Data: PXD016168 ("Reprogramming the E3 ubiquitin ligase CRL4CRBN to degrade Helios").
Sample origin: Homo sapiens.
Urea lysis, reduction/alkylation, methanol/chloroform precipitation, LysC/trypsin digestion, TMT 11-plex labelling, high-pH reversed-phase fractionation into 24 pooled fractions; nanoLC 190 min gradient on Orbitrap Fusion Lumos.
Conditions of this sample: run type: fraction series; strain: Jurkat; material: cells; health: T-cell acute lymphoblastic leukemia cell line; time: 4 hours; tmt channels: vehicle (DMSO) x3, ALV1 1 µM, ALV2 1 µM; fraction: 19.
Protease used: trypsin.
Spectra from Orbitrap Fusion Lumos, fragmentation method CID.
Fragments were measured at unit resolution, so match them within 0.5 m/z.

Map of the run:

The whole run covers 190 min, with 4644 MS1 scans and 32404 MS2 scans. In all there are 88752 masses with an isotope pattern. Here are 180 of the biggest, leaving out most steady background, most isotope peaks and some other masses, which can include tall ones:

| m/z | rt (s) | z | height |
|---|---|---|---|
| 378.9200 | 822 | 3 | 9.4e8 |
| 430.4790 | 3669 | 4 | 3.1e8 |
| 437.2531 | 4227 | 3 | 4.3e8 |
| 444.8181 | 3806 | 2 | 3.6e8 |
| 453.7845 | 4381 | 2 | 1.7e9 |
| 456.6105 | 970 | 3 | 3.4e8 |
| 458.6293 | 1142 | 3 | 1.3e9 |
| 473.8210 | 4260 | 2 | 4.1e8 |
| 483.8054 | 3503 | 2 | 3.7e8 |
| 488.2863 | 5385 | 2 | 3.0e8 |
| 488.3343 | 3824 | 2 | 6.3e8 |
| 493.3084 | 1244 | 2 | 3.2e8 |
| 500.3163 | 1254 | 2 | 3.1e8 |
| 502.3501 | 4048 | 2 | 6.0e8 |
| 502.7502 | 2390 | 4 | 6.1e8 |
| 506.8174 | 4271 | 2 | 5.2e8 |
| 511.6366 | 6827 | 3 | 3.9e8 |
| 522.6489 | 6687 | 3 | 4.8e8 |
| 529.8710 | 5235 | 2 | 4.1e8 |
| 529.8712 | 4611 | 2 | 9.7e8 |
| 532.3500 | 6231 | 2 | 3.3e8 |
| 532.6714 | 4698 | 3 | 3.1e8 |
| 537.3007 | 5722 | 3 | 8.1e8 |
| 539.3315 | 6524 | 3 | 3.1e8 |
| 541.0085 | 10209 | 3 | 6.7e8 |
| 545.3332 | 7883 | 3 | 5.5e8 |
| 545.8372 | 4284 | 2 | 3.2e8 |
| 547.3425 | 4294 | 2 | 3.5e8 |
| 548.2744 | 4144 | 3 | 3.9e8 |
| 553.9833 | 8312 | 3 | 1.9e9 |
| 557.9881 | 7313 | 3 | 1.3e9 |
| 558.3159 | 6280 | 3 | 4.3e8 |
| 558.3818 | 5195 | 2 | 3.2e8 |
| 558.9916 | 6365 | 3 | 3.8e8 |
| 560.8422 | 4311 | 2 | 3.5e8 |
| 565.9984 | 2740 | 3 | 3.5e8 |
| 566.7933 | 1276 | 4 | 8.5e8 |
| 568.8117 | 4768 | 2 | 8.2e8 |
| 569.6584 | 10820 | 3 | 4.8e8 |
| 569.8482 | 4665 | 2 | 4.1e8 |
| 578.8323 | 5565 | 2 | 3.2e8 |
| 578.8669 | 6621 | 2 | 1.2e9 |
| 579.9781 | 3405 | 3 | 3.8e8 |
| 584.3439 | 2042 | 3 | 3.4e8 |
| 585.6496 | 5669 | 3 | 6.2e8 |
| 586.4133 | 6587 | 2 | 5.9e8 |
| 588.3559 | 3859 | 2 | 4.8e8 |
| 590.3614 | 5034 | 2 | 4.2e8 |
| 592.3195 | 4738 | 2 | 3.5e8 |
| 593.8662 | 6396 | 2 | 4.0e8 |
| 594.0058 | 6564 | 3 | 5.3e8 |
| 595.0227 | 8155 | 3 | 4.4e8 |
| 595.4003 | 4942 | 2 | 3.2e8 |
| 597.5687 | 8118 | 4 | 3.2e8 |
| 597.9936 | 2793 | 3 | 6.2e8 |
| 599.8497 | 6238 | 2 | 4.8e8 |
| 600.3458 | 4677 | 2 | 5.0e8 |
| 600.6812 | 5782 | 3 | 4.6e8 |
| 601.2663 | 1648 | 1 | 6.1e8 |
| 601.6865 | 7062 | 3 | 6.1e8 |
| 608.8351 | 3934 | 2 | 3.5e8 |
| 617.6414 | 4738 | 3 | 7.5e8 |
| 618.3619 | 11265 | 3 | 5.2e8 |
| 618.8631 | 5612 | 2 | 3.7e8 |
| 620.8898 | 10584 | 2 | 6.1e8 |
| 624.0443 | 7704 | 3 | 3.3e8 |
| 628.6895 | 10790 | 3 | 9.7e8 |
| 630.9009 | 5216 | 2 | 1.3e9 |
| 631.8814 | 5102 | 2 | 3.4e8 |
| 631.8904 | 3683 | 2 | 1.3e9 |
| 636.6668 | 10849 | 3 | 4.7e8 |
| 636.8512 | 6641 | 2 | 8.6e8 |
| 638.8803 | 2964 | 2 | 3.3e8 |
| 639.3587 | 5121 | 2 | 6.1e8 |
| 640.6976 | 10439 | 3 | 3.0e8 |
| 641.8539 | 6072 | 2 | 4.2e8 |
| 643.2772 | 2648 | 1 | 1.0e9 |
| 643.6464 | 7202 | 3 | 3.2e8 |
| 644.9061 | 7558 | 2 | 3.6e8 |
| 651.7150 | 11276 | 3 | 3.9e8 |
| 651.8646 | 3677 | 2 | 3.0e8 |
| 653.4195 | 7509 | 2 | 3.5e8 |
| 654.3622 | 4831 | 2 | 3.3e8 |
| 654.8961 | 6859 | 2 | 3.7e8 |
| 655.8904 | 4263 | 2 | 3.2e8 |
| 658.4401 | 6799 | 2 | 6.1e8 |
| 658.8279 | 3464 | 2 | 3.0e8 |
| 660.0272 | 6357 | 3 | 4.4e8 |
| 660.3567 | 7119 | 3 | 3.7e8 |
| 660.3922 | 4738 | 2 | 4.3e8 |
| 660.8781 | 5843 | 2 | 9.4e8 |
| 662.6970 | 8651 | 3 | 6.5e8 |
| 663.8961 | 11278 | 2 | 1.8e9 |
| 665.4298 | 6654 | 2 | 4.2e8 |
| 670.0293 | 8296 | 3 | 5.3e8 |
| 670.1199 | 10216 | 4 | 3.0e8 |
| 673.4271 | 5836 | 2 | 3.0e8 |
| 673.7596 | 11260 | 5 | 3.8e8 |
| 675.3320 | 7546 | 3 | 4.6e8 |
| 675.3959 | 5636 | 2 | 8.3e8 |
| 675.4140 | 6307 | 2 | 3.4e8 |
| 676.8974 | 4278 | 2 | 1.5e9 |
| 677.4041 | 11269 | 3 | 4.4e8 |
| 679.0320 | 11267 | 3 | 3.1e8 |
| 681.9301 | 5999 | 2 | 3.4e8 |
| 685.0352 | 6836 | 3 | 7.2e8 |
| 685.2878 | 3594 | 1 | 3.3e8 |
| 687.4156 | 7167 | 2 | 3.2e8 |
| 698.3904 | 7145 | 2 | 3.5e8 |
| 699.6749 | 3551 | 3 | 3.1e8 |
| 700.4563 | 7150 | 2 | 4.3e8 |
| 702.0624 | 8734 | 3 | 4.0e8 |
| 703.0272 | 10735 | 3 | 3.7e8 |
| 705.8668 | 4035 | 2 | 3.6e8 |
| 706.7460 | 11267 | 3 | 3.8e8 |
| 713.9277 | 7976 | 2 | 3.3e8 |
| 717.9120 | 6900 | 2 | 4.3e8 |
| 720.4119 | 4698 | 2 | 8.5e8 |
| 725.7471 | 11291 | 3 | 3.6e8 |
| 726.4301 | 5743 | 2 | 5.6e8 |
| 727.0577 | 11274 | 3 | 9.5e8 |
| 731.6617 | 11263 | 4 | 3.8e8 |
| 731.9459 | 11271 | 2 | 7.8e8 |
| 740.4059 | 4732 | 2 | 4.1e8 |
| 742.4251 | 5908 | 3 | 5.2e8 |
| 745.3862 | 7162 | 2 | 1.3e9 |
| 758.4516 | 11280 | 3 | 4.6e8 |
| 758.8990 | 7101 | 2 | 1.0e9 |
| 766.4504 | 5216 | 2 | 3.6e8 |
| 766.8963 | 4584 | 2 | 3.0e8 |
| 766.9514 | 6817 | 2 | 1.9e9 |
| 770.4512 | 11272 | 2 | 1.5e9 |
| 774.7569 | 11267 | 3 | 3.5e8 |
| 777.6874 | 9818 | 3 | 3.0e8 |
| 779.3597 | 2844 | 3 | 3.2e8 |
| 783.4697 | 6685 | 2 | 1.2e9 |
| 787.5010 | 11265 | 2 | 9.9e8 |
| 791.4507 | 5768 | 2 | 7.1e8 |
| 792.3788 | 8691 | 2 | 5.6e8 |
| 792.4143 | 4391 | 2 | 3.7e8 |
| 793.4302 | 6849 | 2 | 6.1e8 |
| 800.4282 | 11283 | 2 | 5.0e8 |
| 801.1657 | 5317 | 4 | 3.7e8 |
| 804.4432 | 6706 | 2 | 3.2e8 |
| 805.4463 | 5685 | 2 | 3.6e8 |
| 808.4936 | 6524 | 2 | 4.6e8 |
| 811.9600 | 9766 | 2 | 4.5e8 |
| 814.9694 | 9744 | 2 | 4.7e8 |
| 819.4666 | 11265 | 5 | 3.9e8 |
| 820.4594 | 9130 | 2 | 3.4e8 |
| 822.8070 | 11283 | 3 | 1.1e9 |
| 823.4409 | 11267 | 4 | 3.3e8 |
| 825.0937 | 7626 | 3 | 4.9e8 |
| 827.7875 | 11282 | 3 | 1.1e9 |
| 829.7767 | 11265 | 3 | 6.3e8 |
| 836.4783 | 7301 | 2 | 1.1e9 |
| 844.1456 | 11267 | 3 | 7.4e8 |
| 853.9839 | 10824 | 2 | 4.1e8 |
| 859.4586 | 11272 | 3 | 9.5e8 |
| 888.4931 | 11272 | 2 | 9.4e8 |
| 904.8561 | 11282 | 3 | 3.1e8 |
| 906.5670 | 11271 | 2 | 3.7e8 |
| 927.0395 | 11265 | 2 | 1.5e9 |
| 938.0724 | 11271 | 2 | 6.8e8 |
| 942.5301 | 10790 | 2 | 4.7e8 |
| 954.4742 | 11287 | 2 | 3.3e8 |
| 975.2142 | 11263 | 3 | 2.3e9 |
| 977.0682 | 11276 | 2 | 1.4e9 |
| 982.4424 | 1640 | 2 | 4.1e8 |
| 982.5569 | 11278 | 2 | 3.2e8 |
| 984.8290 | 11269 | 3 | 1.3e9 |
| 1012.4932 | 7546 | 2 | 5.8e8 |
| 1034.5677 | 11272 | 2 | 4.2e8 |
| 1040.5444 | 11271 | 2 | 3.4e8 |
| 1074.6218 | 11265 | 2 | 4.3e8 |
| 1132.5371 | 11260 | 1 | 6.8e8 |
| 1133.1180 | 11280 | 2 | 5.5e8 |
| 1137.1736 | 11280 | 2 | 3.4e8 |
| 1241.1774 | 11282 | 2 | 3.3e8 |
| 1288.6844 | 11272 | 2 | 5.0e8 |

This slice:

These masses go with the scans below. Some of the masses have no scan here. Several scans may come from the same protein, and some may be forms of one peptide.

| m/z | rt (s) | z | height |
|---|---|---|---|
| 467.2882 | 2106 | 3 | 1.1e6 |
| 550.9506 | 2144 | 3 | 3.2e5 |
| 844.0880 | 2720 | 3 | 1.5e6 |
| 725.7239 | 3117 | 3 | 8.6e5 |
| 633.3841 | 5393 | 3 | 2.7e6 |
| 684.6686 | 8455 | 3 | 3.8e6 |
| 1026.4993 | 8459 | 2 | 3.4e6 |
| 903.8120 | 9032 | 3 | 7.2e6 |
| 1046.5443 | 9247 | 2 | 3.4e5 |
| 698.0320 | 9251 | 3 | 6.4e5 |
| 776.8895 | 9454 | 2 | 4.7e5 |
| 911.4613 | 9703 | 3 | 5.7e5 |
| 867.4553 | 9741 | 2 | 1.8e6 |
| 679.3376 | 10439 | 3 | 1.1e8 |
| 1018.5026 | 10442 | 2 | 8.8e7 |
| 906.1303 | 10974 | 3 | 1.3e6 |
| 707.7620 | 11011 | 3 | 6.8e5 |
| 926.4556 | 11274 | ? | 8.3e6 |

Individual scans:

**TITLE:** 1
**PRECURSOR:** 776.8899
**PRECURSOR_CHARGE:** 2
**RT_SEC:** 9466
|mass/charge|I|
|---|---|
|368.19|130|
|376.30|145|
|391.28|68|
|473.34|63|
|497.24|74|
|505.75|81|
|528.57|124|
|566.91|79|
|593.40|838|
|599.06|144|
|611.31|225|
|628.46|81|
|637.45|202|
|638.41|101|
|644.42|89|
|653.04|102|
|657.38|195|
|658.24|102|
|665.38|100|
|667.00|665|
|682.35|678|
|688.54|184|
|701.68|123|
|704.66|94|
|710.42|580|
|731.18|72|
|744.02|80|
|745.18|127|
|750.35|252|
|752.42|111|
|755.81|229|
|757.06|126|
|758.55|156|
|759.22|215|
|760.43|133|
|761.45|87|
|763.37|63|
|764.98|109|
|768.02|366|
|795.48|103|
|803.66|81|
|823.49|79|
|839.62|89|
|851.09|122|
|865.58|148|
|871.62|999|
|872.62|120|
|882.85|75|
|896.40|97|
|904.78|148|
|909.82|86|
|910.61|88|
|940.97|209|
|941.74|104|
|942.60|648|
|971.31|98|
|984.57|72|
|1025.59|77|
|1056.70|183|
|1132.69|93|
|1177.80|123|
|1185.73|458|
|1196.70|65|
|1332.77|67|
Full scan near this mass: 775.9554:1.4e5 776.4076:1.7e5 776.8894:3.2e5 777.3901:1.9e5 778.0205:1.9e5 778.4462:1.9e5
Assigned peaks:
- 368.19: y3
- 497.24: y4
- 611.31: y5
- 682.35: y6
- 795.48: y7
- 896.40: y8
- 1025.59: y9
- 657.38: b5
- 758.55: b6
- 871.62: b7
- 942.60: b8
- 1056.70: b9
- 1185.73: b10
- 1332.77: b11
- 768.02: prec-H2O²⁺
- 658.24: b5 isotope
- 872.62: b7 isotope
Matches:
#1 [TMT6plex]-AGGIETIANEFSD (99%)

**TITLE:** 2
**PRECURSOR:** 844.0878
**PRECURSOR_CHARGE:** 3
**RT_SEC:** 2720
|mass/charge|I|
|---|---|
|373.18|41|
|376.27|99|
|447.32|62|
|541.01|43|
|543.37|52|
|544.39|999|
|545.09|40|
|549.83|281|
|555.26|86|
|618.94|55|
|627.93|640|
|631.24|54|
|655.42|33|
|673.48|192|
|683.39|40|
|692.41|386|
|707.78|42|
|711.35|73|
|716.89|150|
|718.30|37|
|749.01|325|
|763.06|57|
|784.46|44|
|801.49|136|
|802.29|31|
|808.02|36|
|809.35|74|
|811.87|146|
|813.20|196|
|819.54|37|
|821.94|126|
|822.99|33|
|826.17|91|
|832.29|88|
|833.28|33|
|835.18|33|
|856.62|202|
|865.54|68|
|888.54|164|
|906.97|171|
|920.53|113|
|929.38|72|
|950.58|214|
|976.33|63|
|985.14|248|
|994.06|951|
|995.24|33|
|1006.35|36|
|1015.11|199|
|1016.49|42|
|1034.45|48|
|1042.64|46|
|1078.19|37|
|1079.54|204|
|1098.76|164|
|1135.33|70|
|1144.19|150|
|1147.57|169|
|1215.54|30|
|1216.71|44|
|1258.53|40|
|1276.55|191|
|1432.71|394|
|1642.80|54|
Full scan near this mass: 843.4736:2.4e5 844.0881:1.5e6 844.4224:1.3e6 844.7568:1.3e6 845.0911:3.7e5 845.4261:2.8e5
Assigned peaks:
- 376.27: y1
- 447.32: y2
- 544.39: y3
- 673.48: y4
- 801.49: y5
- 888.54: y6
- 1098.76: y8
- 549.83: y8²⁺
- 627.93: y9²⁺
- 692.41: y10²⁺
- 749.01: y11²⁺
- 813.20: y12²⁺
- 906.97: y14²⁺
- 950.58: y15²⁺
- 1015.11: y16²⁺
- 1079.54: y17²⁺
- 1144.19: y18²⁺
- 373.18: b3
- 631.24: b5
- 718.30: b6
- 1034.45: b9
- 1147.57: b10
- 1276.55: b11
- 1432.71: b12
- 716.89: b12²⁺
- 1642.80: b14
- 821.94: b14²⁺
- 865.54: b15²⁺
- 994.06: b17²⁺
- 1042.64: b18²⁺
- 1078.19: b19²⁺
- 655.42: y4-H2O
- 784.46: y5-NH3
- 1135.33: y18-H2O²⁺
- 1016.49: b9-H2O
- 1258.53: b11-H2O
- 920.53: b16-H2O²⁺
- 985.14: b17-H2O²⁺
- 856.62: y13²⁺ or b15-H2O²⁺
Matches:
#1 NEEEESTSQIERPLSQEPAK[TMT6plex] (99%)

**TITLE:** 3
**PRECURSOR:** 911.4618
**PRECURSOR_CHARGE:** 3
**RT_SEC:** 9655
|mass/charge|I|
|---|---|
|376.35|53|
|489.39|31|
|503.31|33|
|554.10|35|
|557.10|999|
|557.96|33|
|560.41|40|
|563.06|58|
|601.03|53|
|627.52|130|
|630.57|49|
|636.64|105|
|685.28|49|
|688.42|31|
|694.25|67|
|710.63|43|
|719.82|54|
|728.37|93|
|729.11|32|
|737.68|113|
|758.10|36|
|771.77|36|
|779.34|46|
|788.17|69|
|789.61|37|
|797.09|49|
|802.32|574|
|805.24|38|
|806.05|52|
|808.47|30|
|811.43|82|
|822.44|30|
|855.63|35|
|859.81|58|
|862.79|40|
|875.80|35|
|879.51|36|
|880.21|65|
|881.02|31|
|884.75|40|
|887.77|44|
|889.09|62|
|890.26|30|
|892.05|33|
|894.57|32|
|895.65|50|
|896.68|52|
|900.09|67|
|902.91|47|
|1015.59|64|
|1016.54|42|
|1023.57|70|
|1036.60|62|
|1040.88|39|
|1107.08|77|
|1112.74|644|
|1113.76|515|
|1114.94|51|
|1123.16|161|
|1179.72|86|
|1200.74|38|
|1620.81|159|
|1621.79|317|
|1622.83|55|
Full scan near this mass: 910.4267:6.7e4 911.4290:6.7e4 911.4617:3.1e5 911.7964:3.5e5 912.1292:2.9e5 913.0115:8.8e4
Assigned peaks:
- 376.35: y1
- 489.39: y2
- 560.41: y3
- 688.42: y4
- 789.61: y5
- 1015.59: y7
- 1112.74: y8
- 557.10: y8²⁺
- 630.57: y9²⁺
- 805.24: y12²⁺
- 855.63: y13²⁺
- 808.47: b5
- 895.65: b6
- 1023.57: b7
- 636.64: b9²⁺
- 737.68: b11²⁺
- 1620.81: b12
- 627.52: b9-H2O²⁺
- 728.37: b11-H2O²⁺
- 802.32: b12-H2O²⁺
- 1016.54: y7 isotope
- 1113.76: y8 isotope
Matches:
#1 [TMT6plex]-LM[Oxidation]C[Carbamidomethyl]TGSQTFDSFPPETQALK[TMT6plex] (99%)

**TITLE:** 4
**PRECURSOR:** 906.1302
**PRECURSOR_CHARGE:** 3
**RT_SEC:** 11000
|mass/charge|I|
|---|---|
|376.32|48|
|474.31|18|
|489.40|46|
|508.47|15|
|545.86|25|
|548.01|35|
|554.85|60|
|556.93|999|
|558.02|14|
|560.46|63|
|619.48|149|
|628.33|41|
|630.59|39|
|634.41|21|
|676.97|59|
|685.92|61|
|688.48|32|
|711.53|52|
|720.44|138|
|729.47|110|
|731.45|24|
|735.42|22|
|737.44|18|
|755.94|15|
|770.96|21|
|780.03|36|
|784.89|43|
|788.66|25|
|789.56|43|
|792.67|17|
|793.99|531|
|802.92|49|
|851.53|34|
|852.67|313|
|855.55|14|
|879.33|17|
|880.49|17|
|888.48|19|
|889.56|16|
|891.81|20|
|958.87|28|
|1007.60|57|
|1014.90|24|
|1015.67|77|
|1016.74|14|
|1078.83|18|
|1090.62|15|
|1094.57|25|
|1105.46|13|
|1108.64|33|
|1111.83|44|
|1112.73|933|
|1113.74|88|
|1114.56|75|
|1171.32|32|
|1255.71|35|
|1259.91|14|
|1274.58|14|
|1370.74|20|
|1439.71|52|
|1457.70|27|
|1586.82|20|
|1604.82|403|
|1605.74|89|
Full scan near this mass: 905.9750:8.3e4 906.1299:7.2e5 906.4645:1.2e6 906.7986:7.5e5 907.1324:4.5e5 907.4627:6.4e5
Relative to scan 3, the neutral mass is about 15.99 Da lighter. The peaks in common include that scan's y2, y3, y4, y5, y7, y8, y8²⁺ and y9²⁺. Shifted by that mass, divided by the ion's charge: scan 3's b7 to 1007.60, b11²⁺ to 729.47, b12 to 1604.82.
Assigned peaks:
- 376.32: y1
- 489.40: y2
- 560.46: y3
- 688.48: y4
- 789.56: y5
- 1015.67: y7
- 1112.73: y8
- 556.93: y8²⁺
- 630.59: y9²⁺
- 731.45: y11²⁺
- 634.41: b3
- 735.42: b4
- 1007.60: b7
- 1108.64: b8
- 1255.71: b9
- 1370.74: b10
- 685.92: b10²⁺
- 1457.70: b11
- 729.47: b11²⁺
- 1604.82: b12
- 802.92: b12²⁺
- 1171.32: b19²⁺
- 619.48: b9-H2O²⁺
- 676.97: b10-H2O²⁺
- 1439.71: b11-H2O
- 720.44: b11-H2O²⁺
- 1586.82: b12-H2O
- 793.99: b12-H2O²⁺
- 1016.74: y7 isotope
- 1113.74: y8 isotope
- 1605.74: b12 isotope
Matches:
#1 [TMT6plex]-LMC[Carbamidomethyl]TGSQTFDSFPPETQALK[TMT6plex] (99%)

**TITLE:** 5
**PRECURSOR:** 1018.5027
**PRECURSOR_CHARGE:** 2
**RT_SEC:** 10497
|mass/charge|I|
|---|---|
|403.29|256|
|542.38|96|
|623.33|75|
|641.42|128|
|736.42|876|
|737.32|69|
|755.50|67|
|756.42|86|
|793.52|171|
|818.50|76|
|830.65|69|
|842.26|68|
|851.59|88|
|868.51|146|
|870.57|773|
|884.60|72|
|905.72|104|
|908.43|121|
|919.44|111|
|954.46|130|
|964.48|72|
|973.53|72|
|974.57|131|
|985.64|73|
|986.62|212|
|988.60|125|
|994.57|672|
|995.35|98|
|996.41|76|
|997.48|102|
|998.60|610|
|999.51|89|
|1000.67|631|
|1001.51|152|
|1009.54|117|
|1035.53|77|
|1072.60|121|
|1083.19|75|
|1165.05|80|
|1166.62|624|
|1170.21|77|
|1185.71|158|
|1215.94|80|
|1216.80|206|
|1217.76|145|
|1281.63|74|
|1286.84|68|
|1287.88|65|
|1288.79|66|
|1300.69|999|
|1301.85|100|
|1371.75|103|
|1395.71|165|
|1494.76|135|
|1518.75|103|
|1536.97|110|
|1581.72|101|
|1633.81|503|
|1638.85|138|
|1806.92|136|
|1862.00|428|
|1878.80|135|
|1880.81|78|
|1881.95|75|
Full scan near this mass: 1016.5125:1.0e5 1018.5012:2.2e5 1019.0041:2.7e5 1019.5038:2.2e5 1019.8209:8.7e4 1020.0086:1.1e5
Assigned peaks:
- 403.29: y3
- 736.42: y6
- 851.59: y7
- 964.48: y8
- 1035.53: y9
- 1166.62: y10
- 1281.63: y11
- 1395.71: y12
- 1494.76: y13
- 1581.72: y14
- 1638.85: y15
- 542.38: b4
- 641.42: b5
- 755.50: b6
- 870.57: b7
- 1072.60: b9
- 1185.71: b10
- 1300.69: b11
- 1371.75: b12
- 1518.75: b13
- 1633.81: b14
- 1862.00: b16
- 623.33: b5-H2O
- 973.53: a8
- 1009.54: prec-H2O²⁺
- 737.32: y6 isotope
- 1301.85: b11 isotope
Matches:
#1 [TMT6plex]-PAGSVNDMALDAFDLDR (99%)

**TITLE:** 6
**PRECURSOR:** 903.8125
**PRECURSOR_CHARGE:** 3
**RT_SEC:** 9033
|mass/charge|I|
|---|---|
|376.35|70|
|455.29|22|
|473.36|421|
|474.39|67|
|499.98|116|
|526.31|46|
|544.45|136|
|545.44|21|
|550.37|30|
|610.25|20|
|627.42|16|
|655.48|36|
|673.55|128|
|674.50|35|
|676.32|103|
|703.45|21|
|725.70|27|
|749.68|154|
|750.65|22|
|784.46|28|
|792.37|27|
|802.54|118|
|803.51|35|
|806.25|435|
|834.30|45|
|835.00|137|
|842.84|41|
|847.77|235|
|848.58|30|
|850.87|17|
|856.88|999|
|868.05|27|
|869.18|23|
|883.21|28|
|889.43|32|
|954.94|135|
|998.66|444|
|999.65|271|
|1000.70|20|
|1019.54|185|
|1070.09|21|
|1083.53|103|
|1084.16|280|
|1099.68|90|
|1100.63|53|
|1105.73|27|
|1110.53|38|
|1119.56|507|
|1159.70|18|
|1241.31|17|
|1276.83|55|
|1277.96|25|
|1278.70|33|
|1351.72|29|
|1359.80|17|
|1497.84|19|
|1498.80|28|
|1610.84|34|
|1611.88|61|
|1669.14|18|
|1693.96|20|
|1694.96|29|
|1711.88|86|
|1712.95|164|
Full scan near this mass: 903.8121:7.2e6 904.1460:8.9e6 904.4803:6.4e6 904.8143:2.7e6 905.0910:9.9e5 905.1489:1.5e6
Assigned peaks:
- 376.35: y1
- 473.36: y2
- 544.45: y3
- 673.55: y4
- 802.54: y5
- 998.66: y7
- 499.98: y7²⁺
- 1099.68: y8
- 550.37: y8²⁺
- 1359.80: y10
- 703.45: b4
- 676.32: b9²⁺
- 1497.84: b10
- 749.68: b10²⁺
- 1610.84: b11
- 806.25: b11²⁺
- 1711.88: b12
- 856.88: b12²⁺
- 954.94: b14²⁺
- 1083.53: b16²⁺
- 455.29: y2-H2O
- 655.48: y4-H2O
- 784.46: y5-H2O
- 1693.96: b12-H2O
- 1694.96: b12-NH3
- 847.77: b12-H2O²⁺
- 474.39: y2 isotope
- 545.44: y3 isotope
- 674.50: y4 isotope
- 803.51: y5 isotope
- 999.65: y7 isotope
- 1100.63: y8 isotope
Matches:
#1 [TMT6plex]-YGPRPEEYEFLTPVEEAPK[TMT6plex] (99%)

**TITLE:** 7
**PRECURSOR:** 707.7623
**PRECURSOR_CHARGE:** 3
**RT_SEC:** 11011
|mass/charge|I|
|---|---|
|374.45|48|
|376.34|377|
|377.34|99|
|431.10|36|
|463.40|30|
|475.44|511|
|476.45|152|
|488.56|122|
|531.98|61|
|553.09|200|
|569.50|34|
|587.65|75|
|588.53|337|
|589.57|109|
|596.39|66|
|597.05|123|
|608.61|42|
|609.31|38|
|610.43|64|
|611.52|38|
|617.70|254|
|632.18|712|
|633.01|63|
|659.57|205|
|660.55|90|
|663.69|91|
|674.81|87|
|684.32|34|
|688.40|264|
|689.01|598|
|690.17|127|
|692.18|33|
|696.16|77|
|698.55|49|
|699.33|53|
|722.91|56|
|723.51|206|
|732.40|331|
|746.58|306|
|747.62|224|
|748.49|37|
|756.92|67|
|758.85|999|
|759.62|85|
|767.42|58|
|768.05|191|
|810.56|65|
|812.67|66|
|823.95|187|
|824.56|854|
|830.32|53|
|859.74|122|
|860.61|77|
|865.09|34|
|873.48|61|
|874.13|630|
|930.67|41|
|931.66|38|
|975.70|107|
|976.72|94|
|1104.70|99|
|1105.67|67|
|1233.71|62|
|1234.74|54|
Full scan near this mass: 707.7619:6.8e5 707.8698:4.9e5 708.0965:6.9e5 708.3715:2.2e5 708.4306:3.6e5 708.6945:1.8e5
Assigned peaks:
- 376.34: y1
- 475.44: y2
- 588.53: y3
- 659.57: y4
- 746.58: y5
- 859.74: y6
- 930.67: y7
- 610.43: b4
- 975.70: b7
- 488.56: b7²⁺
- 596.39: b9²⁺
- 632.18: b10²⁺
- 732.40: b12²⁺
- 767.42: b13²⁺
- 823.95: b14²⁺
- 688.40: b11²⁺ or y11²⁺
- 377.34: y1 isotope
- 476.45: y2 isotope
- 589.57: y3 isotope
- 660.55: y4 isotope
Matches:
#1 [TMT6plex]-IAPVHIDSEAISALVK[TMT6plex] (99%)

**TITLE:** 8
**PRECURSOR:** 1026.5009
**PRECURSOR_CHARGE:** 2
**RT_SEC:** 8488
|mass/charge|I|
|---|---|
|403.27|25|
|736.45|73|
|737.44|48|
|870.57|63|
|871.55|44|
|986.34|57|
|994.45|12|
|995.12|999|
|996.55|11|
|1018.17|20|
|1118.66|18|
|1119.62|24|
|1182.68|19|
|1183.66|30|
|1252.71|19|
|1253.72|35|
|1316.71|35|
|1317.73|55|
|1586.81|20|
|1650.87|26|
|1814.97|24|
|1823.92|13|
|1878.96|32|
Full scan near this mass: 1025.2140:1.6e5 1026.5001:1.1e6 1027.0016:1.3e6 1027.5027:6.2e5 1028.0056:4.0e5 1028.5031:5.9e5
Against scan 5, this peptide measures about 16.00 Da heavier. Shared peaks include scan 5's b7, y3 and y6. Shifted by that mass: scan 5's b11 to 1316.71, y10 to 1182.68.
Assigned peaks:
- 403.27: y3
- 736.45: y6
- 1182.68: y10
- 870.57: b7
- 1316.71: b11
- 1183.66: b10-H2O
- 871.55: b7 isotope
Matches:
#1 [TMT6plex]-PAGSVNDM[Oxidation]ALDAFDLDR (60%)
#2 anything else (40%)

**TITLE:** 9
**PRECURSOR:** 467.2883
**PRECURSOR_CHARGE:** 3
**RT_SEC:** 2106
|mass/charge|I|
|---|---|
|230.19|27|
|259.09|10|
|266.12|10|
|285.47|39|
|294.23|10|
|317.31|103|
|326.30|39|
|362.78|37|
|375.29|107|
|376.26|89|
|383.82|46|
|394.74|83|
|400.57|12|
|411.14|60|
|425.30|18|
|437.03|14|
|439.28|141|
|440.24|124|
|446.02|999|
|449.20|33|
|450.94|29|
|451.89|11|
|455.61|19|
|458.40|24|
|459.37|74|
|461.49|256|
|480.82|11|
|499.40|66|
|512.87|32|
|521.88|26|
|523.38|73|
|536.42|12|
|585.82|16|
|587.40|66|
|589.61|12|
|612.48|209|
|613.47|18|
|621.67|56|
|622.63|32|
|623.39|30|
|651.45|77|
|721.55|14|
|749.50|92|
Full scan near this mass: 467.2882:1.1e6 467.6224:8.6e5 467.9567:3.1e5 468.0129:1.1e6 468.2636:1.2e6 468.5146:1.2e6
Assigned peaks:
- 523.38: y2
- 651.45: y3
- 326.30: y3²⁺
- 394.74: y4²⁺
- 499.40: b3
- 612.48: b4
- 749.50: b5
- 375.29: b5²⁺
- 439.28: b6²⁺
- 512.87: b7²⁺
- 461.49: prec-H2O³⁺
- 613.47: b4 isotope
Matches:
#1 [TMT6plex]-VAVIHQM[Oxidation]K[TMT6plex] (99%)

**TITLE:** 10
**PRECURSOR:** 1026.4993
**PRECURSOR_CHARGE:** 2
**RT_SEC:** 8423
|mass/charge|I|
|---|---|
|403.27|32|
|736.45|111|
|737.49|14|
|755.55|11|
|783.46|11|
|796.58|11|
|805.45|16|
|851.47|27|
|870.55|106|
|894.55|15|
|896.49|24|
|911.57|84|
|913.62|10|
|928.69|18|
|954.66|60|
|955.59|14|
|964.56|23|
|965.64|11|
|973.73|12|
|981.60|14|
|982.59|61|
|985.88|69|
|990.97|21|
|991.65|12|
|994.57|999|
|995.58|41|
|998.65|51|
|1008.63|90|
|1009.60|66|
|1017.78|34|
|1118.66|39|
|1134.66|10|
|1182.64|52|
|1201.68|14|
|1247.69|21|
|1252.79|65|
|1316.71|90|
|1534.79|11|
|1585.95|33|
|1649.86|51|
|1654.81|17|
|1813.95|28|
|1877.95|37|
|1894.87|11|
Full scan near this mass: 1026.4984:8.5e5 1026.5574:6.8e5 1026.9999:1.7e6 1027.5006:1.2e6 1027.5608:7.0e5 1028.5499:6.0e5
Relative to scan 5, the neutral mass is about 15.99 Da heavier. Recurring here: scan 5's b6, b7, y3, y6, y7 and y8. Shifted by that mass: that scan's b10 to 1201.68, b11 to 1316.71, b13 to 1534.79, b14 to 1649.86, b16 to 1877.95.
Assigned peaks:
- 403.27: y3
- 736.45: y6
- 851.47: y7
- 964.56: y8
- 1182.64: y10
- 755.55: b6
- 870.55: b7
- 1201.68: b10
- 1316.71: b11
- 1534.79: b13
- 1649.86: b14
- 1877.95: b16
- 965.64: y8 isotope
Matches:
#1 [TMT6plex]-PAGSVNDM[Oxidation]ALDAFDLDR (99%)

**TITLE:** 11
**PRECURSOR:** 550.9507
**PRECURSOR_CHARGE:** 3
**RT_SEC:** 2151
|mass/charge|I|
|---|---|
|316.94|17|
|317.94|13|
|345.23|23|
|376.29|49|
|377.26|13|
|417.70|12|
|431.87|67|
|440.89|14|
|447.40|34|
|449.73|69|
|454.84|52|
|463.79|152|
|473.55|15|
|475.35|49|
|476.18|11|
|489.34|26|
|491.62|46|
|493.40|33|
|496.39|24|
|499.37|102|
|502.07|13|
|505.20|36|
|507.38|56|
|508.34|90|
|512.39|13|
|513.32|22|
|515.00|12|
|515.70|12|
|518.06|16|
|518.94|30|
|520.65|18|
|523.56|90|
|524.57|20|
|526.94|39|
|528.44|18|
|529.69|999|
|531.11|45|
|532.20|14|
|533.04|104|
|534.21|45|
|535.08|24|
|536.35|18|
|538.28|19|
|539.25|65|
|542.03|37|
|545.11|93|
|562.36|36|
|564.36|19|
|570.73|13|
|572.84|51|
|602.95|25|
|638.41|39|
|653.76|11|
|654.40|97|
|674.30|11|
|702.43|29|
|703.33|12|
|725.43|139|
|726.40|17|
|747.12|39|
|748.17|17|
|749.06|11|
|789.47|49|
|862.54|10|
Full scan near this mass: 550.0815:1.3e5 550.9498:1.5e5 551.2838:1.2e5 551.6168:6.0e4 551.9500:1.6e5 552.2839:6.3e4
Assigned peaks:
- 376.29: y1
- 507.38: y2
- 654.40: y3
- 725.43: y4
- 431.87: y5²⁺
- 475.35: y6²⁺
- 345.23: b1
- 702.43: b4
- 789.47: b5
- 463.79: b6²⁺
- 499.37: b7²⁺
- 572.84: b8²⁺
- 638.41: b9²⁺
- 489.34: y2-H2O
- 523.56: y7-H2O²⁺
- 545.11: prec-H2O³⁺
- 377.26: y1 isotope
- 703.33: b4 isotope
- 726.40: y4 isotope
Matches:
#1 [TMT6plex]-N[Deamidated]ENNSHAFMK[TMT6plex] (75%)
#2 [TMT6plex]-NEN[Deamidated]NSHAFMK[TMT6plex] (10%)
#3 [TMT6plex]-NENN[Deamidated]SHAFMK[TMT6plex] (10%)
Too few site-determining ions to place the modification firmly.

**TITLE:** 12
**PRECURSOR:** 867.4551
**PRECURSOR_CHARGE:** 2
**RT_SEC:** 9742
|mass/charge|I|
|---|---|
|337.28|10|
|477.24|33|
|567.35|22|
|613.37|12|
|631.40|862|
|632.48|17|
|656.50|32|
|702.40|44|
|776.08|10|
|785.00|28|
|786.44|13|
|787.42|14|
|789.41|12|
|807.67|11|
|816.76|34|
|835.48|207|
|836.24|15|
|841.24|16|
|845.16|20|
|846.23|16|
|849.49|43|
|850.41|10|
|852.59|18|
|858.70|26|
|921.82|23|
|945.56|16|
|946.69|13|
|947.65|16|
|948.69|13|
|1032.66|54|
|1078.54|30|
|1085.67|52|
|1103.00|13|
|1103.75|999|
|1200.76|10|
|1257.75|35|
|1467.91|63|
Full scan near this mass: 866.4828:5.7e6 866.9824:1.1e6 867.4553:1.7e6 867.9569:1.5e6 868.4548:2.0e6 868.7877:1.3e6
Assigned peaks:
- 477.24: y4
- 631.40: y6
- 702.40: y7
- 1078.54: y10
- 656.50: b4
- 816.76: b5
- 945.56: b6
- 1032.66: b7
- 1103.75: b8
- 1200.76: b9
- 1257.75: b10
- 1467.91: b12
- 1085.67: b8-H2O
- 858.70: prec-H2O²⁺
- 632.48: y6 isotope
Matches:
#1 [TMT6plex]-LTLVC[Carbamidomethyl]ESAPGPITM[Oxidation] (99%)

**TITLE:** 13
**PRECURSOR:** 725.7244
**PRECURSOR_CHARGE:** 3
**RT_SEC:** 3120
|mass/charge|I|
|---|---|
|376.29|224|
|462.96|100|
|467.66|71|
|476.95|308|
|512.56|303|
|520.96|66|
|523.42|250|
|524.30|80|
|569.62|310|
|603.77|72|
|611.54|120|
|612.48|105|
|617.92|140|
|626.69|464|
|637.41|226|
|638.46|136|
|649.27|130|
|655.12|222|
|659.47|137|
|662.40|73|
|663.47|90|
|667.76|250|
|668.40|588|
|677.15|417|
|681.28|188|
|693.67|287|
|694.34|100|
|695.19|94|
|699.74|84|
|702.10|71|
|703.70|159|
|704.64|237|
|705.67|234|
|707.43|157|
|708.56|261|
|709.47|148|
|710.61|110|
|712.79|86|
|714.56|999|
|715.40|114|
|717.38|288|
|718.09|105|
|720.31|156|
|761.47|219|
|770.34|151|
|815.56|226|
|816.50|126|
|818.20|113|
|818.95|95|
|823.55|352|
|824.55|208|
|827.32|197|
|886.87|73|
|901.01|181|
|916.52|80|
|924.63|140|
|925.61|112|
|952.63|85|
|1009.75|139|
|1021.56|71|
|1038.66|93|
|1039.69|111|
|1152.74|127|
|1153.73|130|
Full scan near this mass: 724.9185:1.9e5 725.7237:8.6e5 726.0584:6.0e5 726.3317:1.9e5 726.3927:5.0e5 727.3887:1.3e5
Assigned peaks:
- 376.29: y1
- 523.42: y2
- 637.41: y3
- 823.55: y5
- 924.63: y6
- 462.96: y6²⁺
- 1038.66: y7
- 1152.74: y8
- 916.52: y14²⁺
- 714.56: b4
- 815.56: b5
- 952.63: b6
- 476.95: b6²⁺
- 512.56: b7²⁺
- 569.62: b8²⁺
- 626.69: b9²⁺
- 677.15: b10²⁺
- 827.32: b13²⁺
- 707.43: y4-NH3
- 1021.56: y7-NH3
- 524.30: y2 isotope
- 715.40: b4 isotope
- 816.50: b5 isotope
- 824.55: y5 isotope
Matches:
#1 [TMT6plex]-NQQ[Deamidated]ITHANNTVSNFK[TMT6plex] (40%)
#2 [TMT6plex]-NQ[Deamidated]QITHANNTVSNFK[TMT6plex] (40%)
#3 [TMT6plex]-N[Deamidated]QQITHANNTVSNFK[TMT6plex] (15%)
Too few site-determining ions to place the modification firmly.

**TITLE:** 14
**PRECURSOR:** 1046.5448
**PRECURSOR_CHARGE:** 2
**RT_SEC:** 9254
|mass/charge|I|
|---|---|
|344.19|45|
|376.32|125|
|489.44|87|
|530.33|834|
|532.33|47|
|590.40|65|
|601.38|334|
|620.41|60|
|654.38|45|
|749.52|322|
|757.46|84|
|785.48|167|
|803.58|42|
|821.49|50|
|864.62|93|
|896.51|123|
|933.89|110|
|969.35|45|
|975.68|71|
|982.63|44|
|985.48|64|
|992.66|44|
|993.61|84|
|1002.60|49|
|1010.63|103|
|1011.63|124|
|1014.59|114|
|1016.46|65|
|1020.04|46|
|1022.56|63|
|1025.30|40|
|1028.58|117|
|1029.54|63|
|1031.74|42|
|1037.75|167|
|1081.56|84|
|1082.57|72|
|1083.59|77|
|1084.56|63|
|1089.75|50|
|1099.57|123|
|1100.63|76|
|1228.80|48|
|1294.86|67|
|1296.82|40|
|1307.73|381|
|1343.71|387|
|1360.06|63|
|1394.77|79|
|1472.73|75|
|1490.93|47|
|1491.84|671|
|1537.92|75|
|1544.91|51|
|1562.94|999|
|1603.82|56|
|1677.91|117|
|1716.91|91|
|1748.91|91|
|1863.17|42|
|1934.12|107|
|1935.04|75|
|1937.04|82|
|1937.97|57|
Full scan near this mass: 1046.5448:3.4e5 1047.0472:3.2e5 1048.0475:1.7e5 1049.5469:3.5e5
Assigned peaks:
- 376.32: y1
- 489.44: y2
- 620.41: y3
- 749.52: y4
- 864.62: y5
- 1011.63: y6
- 1307.73: y9
- 654.38: y9²⁺
- 1394.77: y10
- 1491.84: y11
- 1562.94: y12
- 1677.91: y13
- 1748.91: y14
- 344.19: b1
- 530.33: b3
- 601.38: b4
- 785.48: b6
- 1010.63: b8
- 1081.56: b9
- 1228.80: b10
- 1343.71: b11
- 1472.73: b12
- 1603.82: b13
- 1716.91: b14
- 1544.91: y12-H2O
- 992.66: b8-H2O
- 757.46: a6
- 982.63: a8
- 993.61: y6-H2O or b8-NH3
- 1037.75: prec-H2O²⁺
Matches:
#1 [TMT6plex]-NADAPSPQAFDEMLK[TMT6plex] (99%)

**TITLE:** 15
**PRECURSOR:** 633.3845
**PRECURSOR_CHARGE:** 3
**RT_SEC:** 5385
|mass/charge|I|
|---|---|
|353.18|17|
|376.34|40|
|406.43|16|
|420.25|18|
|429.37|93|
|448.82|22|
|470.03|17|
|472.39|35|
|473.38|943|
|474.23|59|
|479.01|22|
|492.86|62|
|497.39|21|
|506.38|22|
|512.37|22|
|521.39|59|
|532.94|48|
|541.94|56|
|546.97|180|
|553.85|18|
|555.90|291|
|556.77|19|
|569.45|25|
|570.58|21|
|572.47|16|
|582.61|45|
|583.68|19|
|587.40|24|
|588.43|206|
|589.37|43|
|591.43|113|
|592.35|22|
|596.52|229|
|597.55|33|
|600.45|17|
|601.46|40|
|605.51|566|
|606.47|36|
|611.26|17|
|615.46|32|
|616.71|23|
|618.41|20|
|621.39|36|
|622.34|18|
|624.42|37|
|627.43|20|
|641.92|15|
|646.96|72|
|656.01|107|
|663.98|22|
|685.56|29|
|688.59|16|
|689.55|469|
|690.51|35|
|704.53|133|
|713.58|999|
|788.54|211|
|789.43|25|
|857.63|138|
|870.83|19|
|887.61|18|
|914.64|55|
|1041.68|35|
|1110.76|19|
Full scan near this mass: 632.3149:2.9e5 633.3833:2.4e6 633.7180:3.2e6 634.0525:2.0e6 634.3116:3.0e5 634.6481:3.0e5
Assigned peaks:
- 376.34: y1
- 473.38: y2
- 588.43: y3
- 689.55: y4
- 788.54: y5
- 492.86: y7²⁺
- 1041.68: y8
- 521.39: y8²⁺
- 663.98: y11²⁺
- 572.47: b3
- 685.56: b4
- 857.63: b6
- 429.37: b6²⁺
- 914.64: b7
- 506.38: b8²⁺
- 1110.76: b9
- 555.90: b9²⁺
- 605.51: b10²⁺
- 656.01: b11²⁺
- 713.58: b12²⁺
- 546.97: b9-H2O²⁺
- 596.52: b10-H2O²⁺
- 704.53: b12-H2O²⁺
- 474.23: y2 isotope
- 589.37: y3 isotope
- 690.51: y4 isotope
- 789.43: y5 isotope
Matches:
#1 K[TMT6plex]TLLGDGPVVTDPK[TMT6plex] (90%)
#2 [TMT6plex]-KTLLGDGPVVTDPK[TMT6plex] (5%)
Too few site-determining ions to place the modification firmly.

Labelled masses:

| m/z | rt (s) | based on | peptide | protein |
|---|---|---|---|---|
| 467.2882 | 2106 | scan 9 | [TMT6plex]-VAVIHQM[Oxidation]K[TMT6plex] | EFL1 |
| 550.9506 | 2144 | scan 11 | [TMT6plex]-N[Deamidated]ENNSHAFMK[TMT6plex] (site uncertain) | PDS5A |
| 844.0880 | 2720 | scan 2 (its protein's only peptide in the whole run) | NEEEESTSQIERPLSQEPAK[TMT6plex] | RBM34 (rests on one peptide) |
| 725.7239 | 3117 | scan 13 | [TMT6plex]-NQQ[Deamidated]ITHANNTVSNFK[TMT6plex] (site uncertain) | HSPH1 |
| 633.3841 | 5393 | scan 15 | K[TMT6plex]TLLGDGPVVTDPK[TMT6plex] (site uncertain) | ARHGDIB |
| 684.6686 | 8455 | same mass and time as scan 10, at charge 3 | [TMT6plex]-PAGSVNDM[Oxidation]ALDAFDLDR | EVL |
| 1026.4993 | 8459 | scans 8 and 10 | [TMT6plex]-PAGSVNDM[Oxidation]ALDAFDLDR | EVL |
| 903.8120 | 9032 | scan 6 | [TMT6plex]-YGPRPEEYEFLTPVEEAPK[TMT6plex] | ARHGDIB |
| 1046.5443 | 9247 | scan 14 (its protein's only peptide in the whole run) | [TMT6plex]-NADAPSPQAFDEMLK[TMT6plex] | FBXO31 (rests on one peptide) |
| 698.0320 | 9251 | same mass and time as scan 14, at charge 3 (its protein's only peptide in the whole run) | [TMT6plex]-NADAPSPQAFDEMLK[TMT6plex] | FBXO31 (rests on one peptide) |
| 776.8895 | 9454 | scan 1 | [TMT6plex]-AGGIETIANEFSD | HSPH1 |
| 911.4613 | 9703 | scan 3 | [TMT6plex]-LM[Oxidation]C[Carbamidomethyl]TGSQTFDSFPPETQALK[TMT6plex] | EFL1 |
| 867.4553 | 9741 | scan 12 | [TMT6plex]-LTLVC[Carbamidomethyl]ESAPGPITM[Oxidation] | ARHGDIB |
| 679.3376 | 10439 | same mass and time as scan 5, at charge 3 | [TMT6plex]-PAGSVNDMALDAFDLDR | EVL |
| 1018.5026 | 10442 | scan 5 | [TMT6plex]-PAGSVNDMALDAFDLDR | EVL |
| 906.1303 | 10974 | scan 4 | [TMT6plex]-LMC[Carbamidomethyl]TGSQTFDSFPPETQALK[TMT6plex] | EFL1 |
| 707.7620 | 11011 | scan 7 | [TMT6plex]-IAPVHIDSEAISALVK[TMT6plex] | PDS5A |
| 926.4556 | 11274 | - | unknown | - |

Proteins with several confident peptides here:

- Scans 1 and 13: 2 peptides of Heat shock protein 105 kDa (HSPH1, Q92598). These scans cover residues 20-32 and 54-68 of its 858 residues.
- Scans 3, 4 and 9: 2 peptides of Elongation factor-like GTPase 1 (EFL1, Q7Z2Z2). These scans cover residues 377-396 and 715-722 of its 1120 residues.
- Scans 6, 12 and 15: 3 peptides of Rho GDP-dissociation inhibitor 2 (ARHGDIB, P52566). These scans cover residues 50-63, 72-85 and 146-164 of its 201 residues.
- Scans 7 and 11: 2 peptides of Sister chromatid cohesion protein PDS5 homolog A (PDS5A, Q29RF7). These scans cover residues 618-633 and 1042-1051 of its 1337 residues.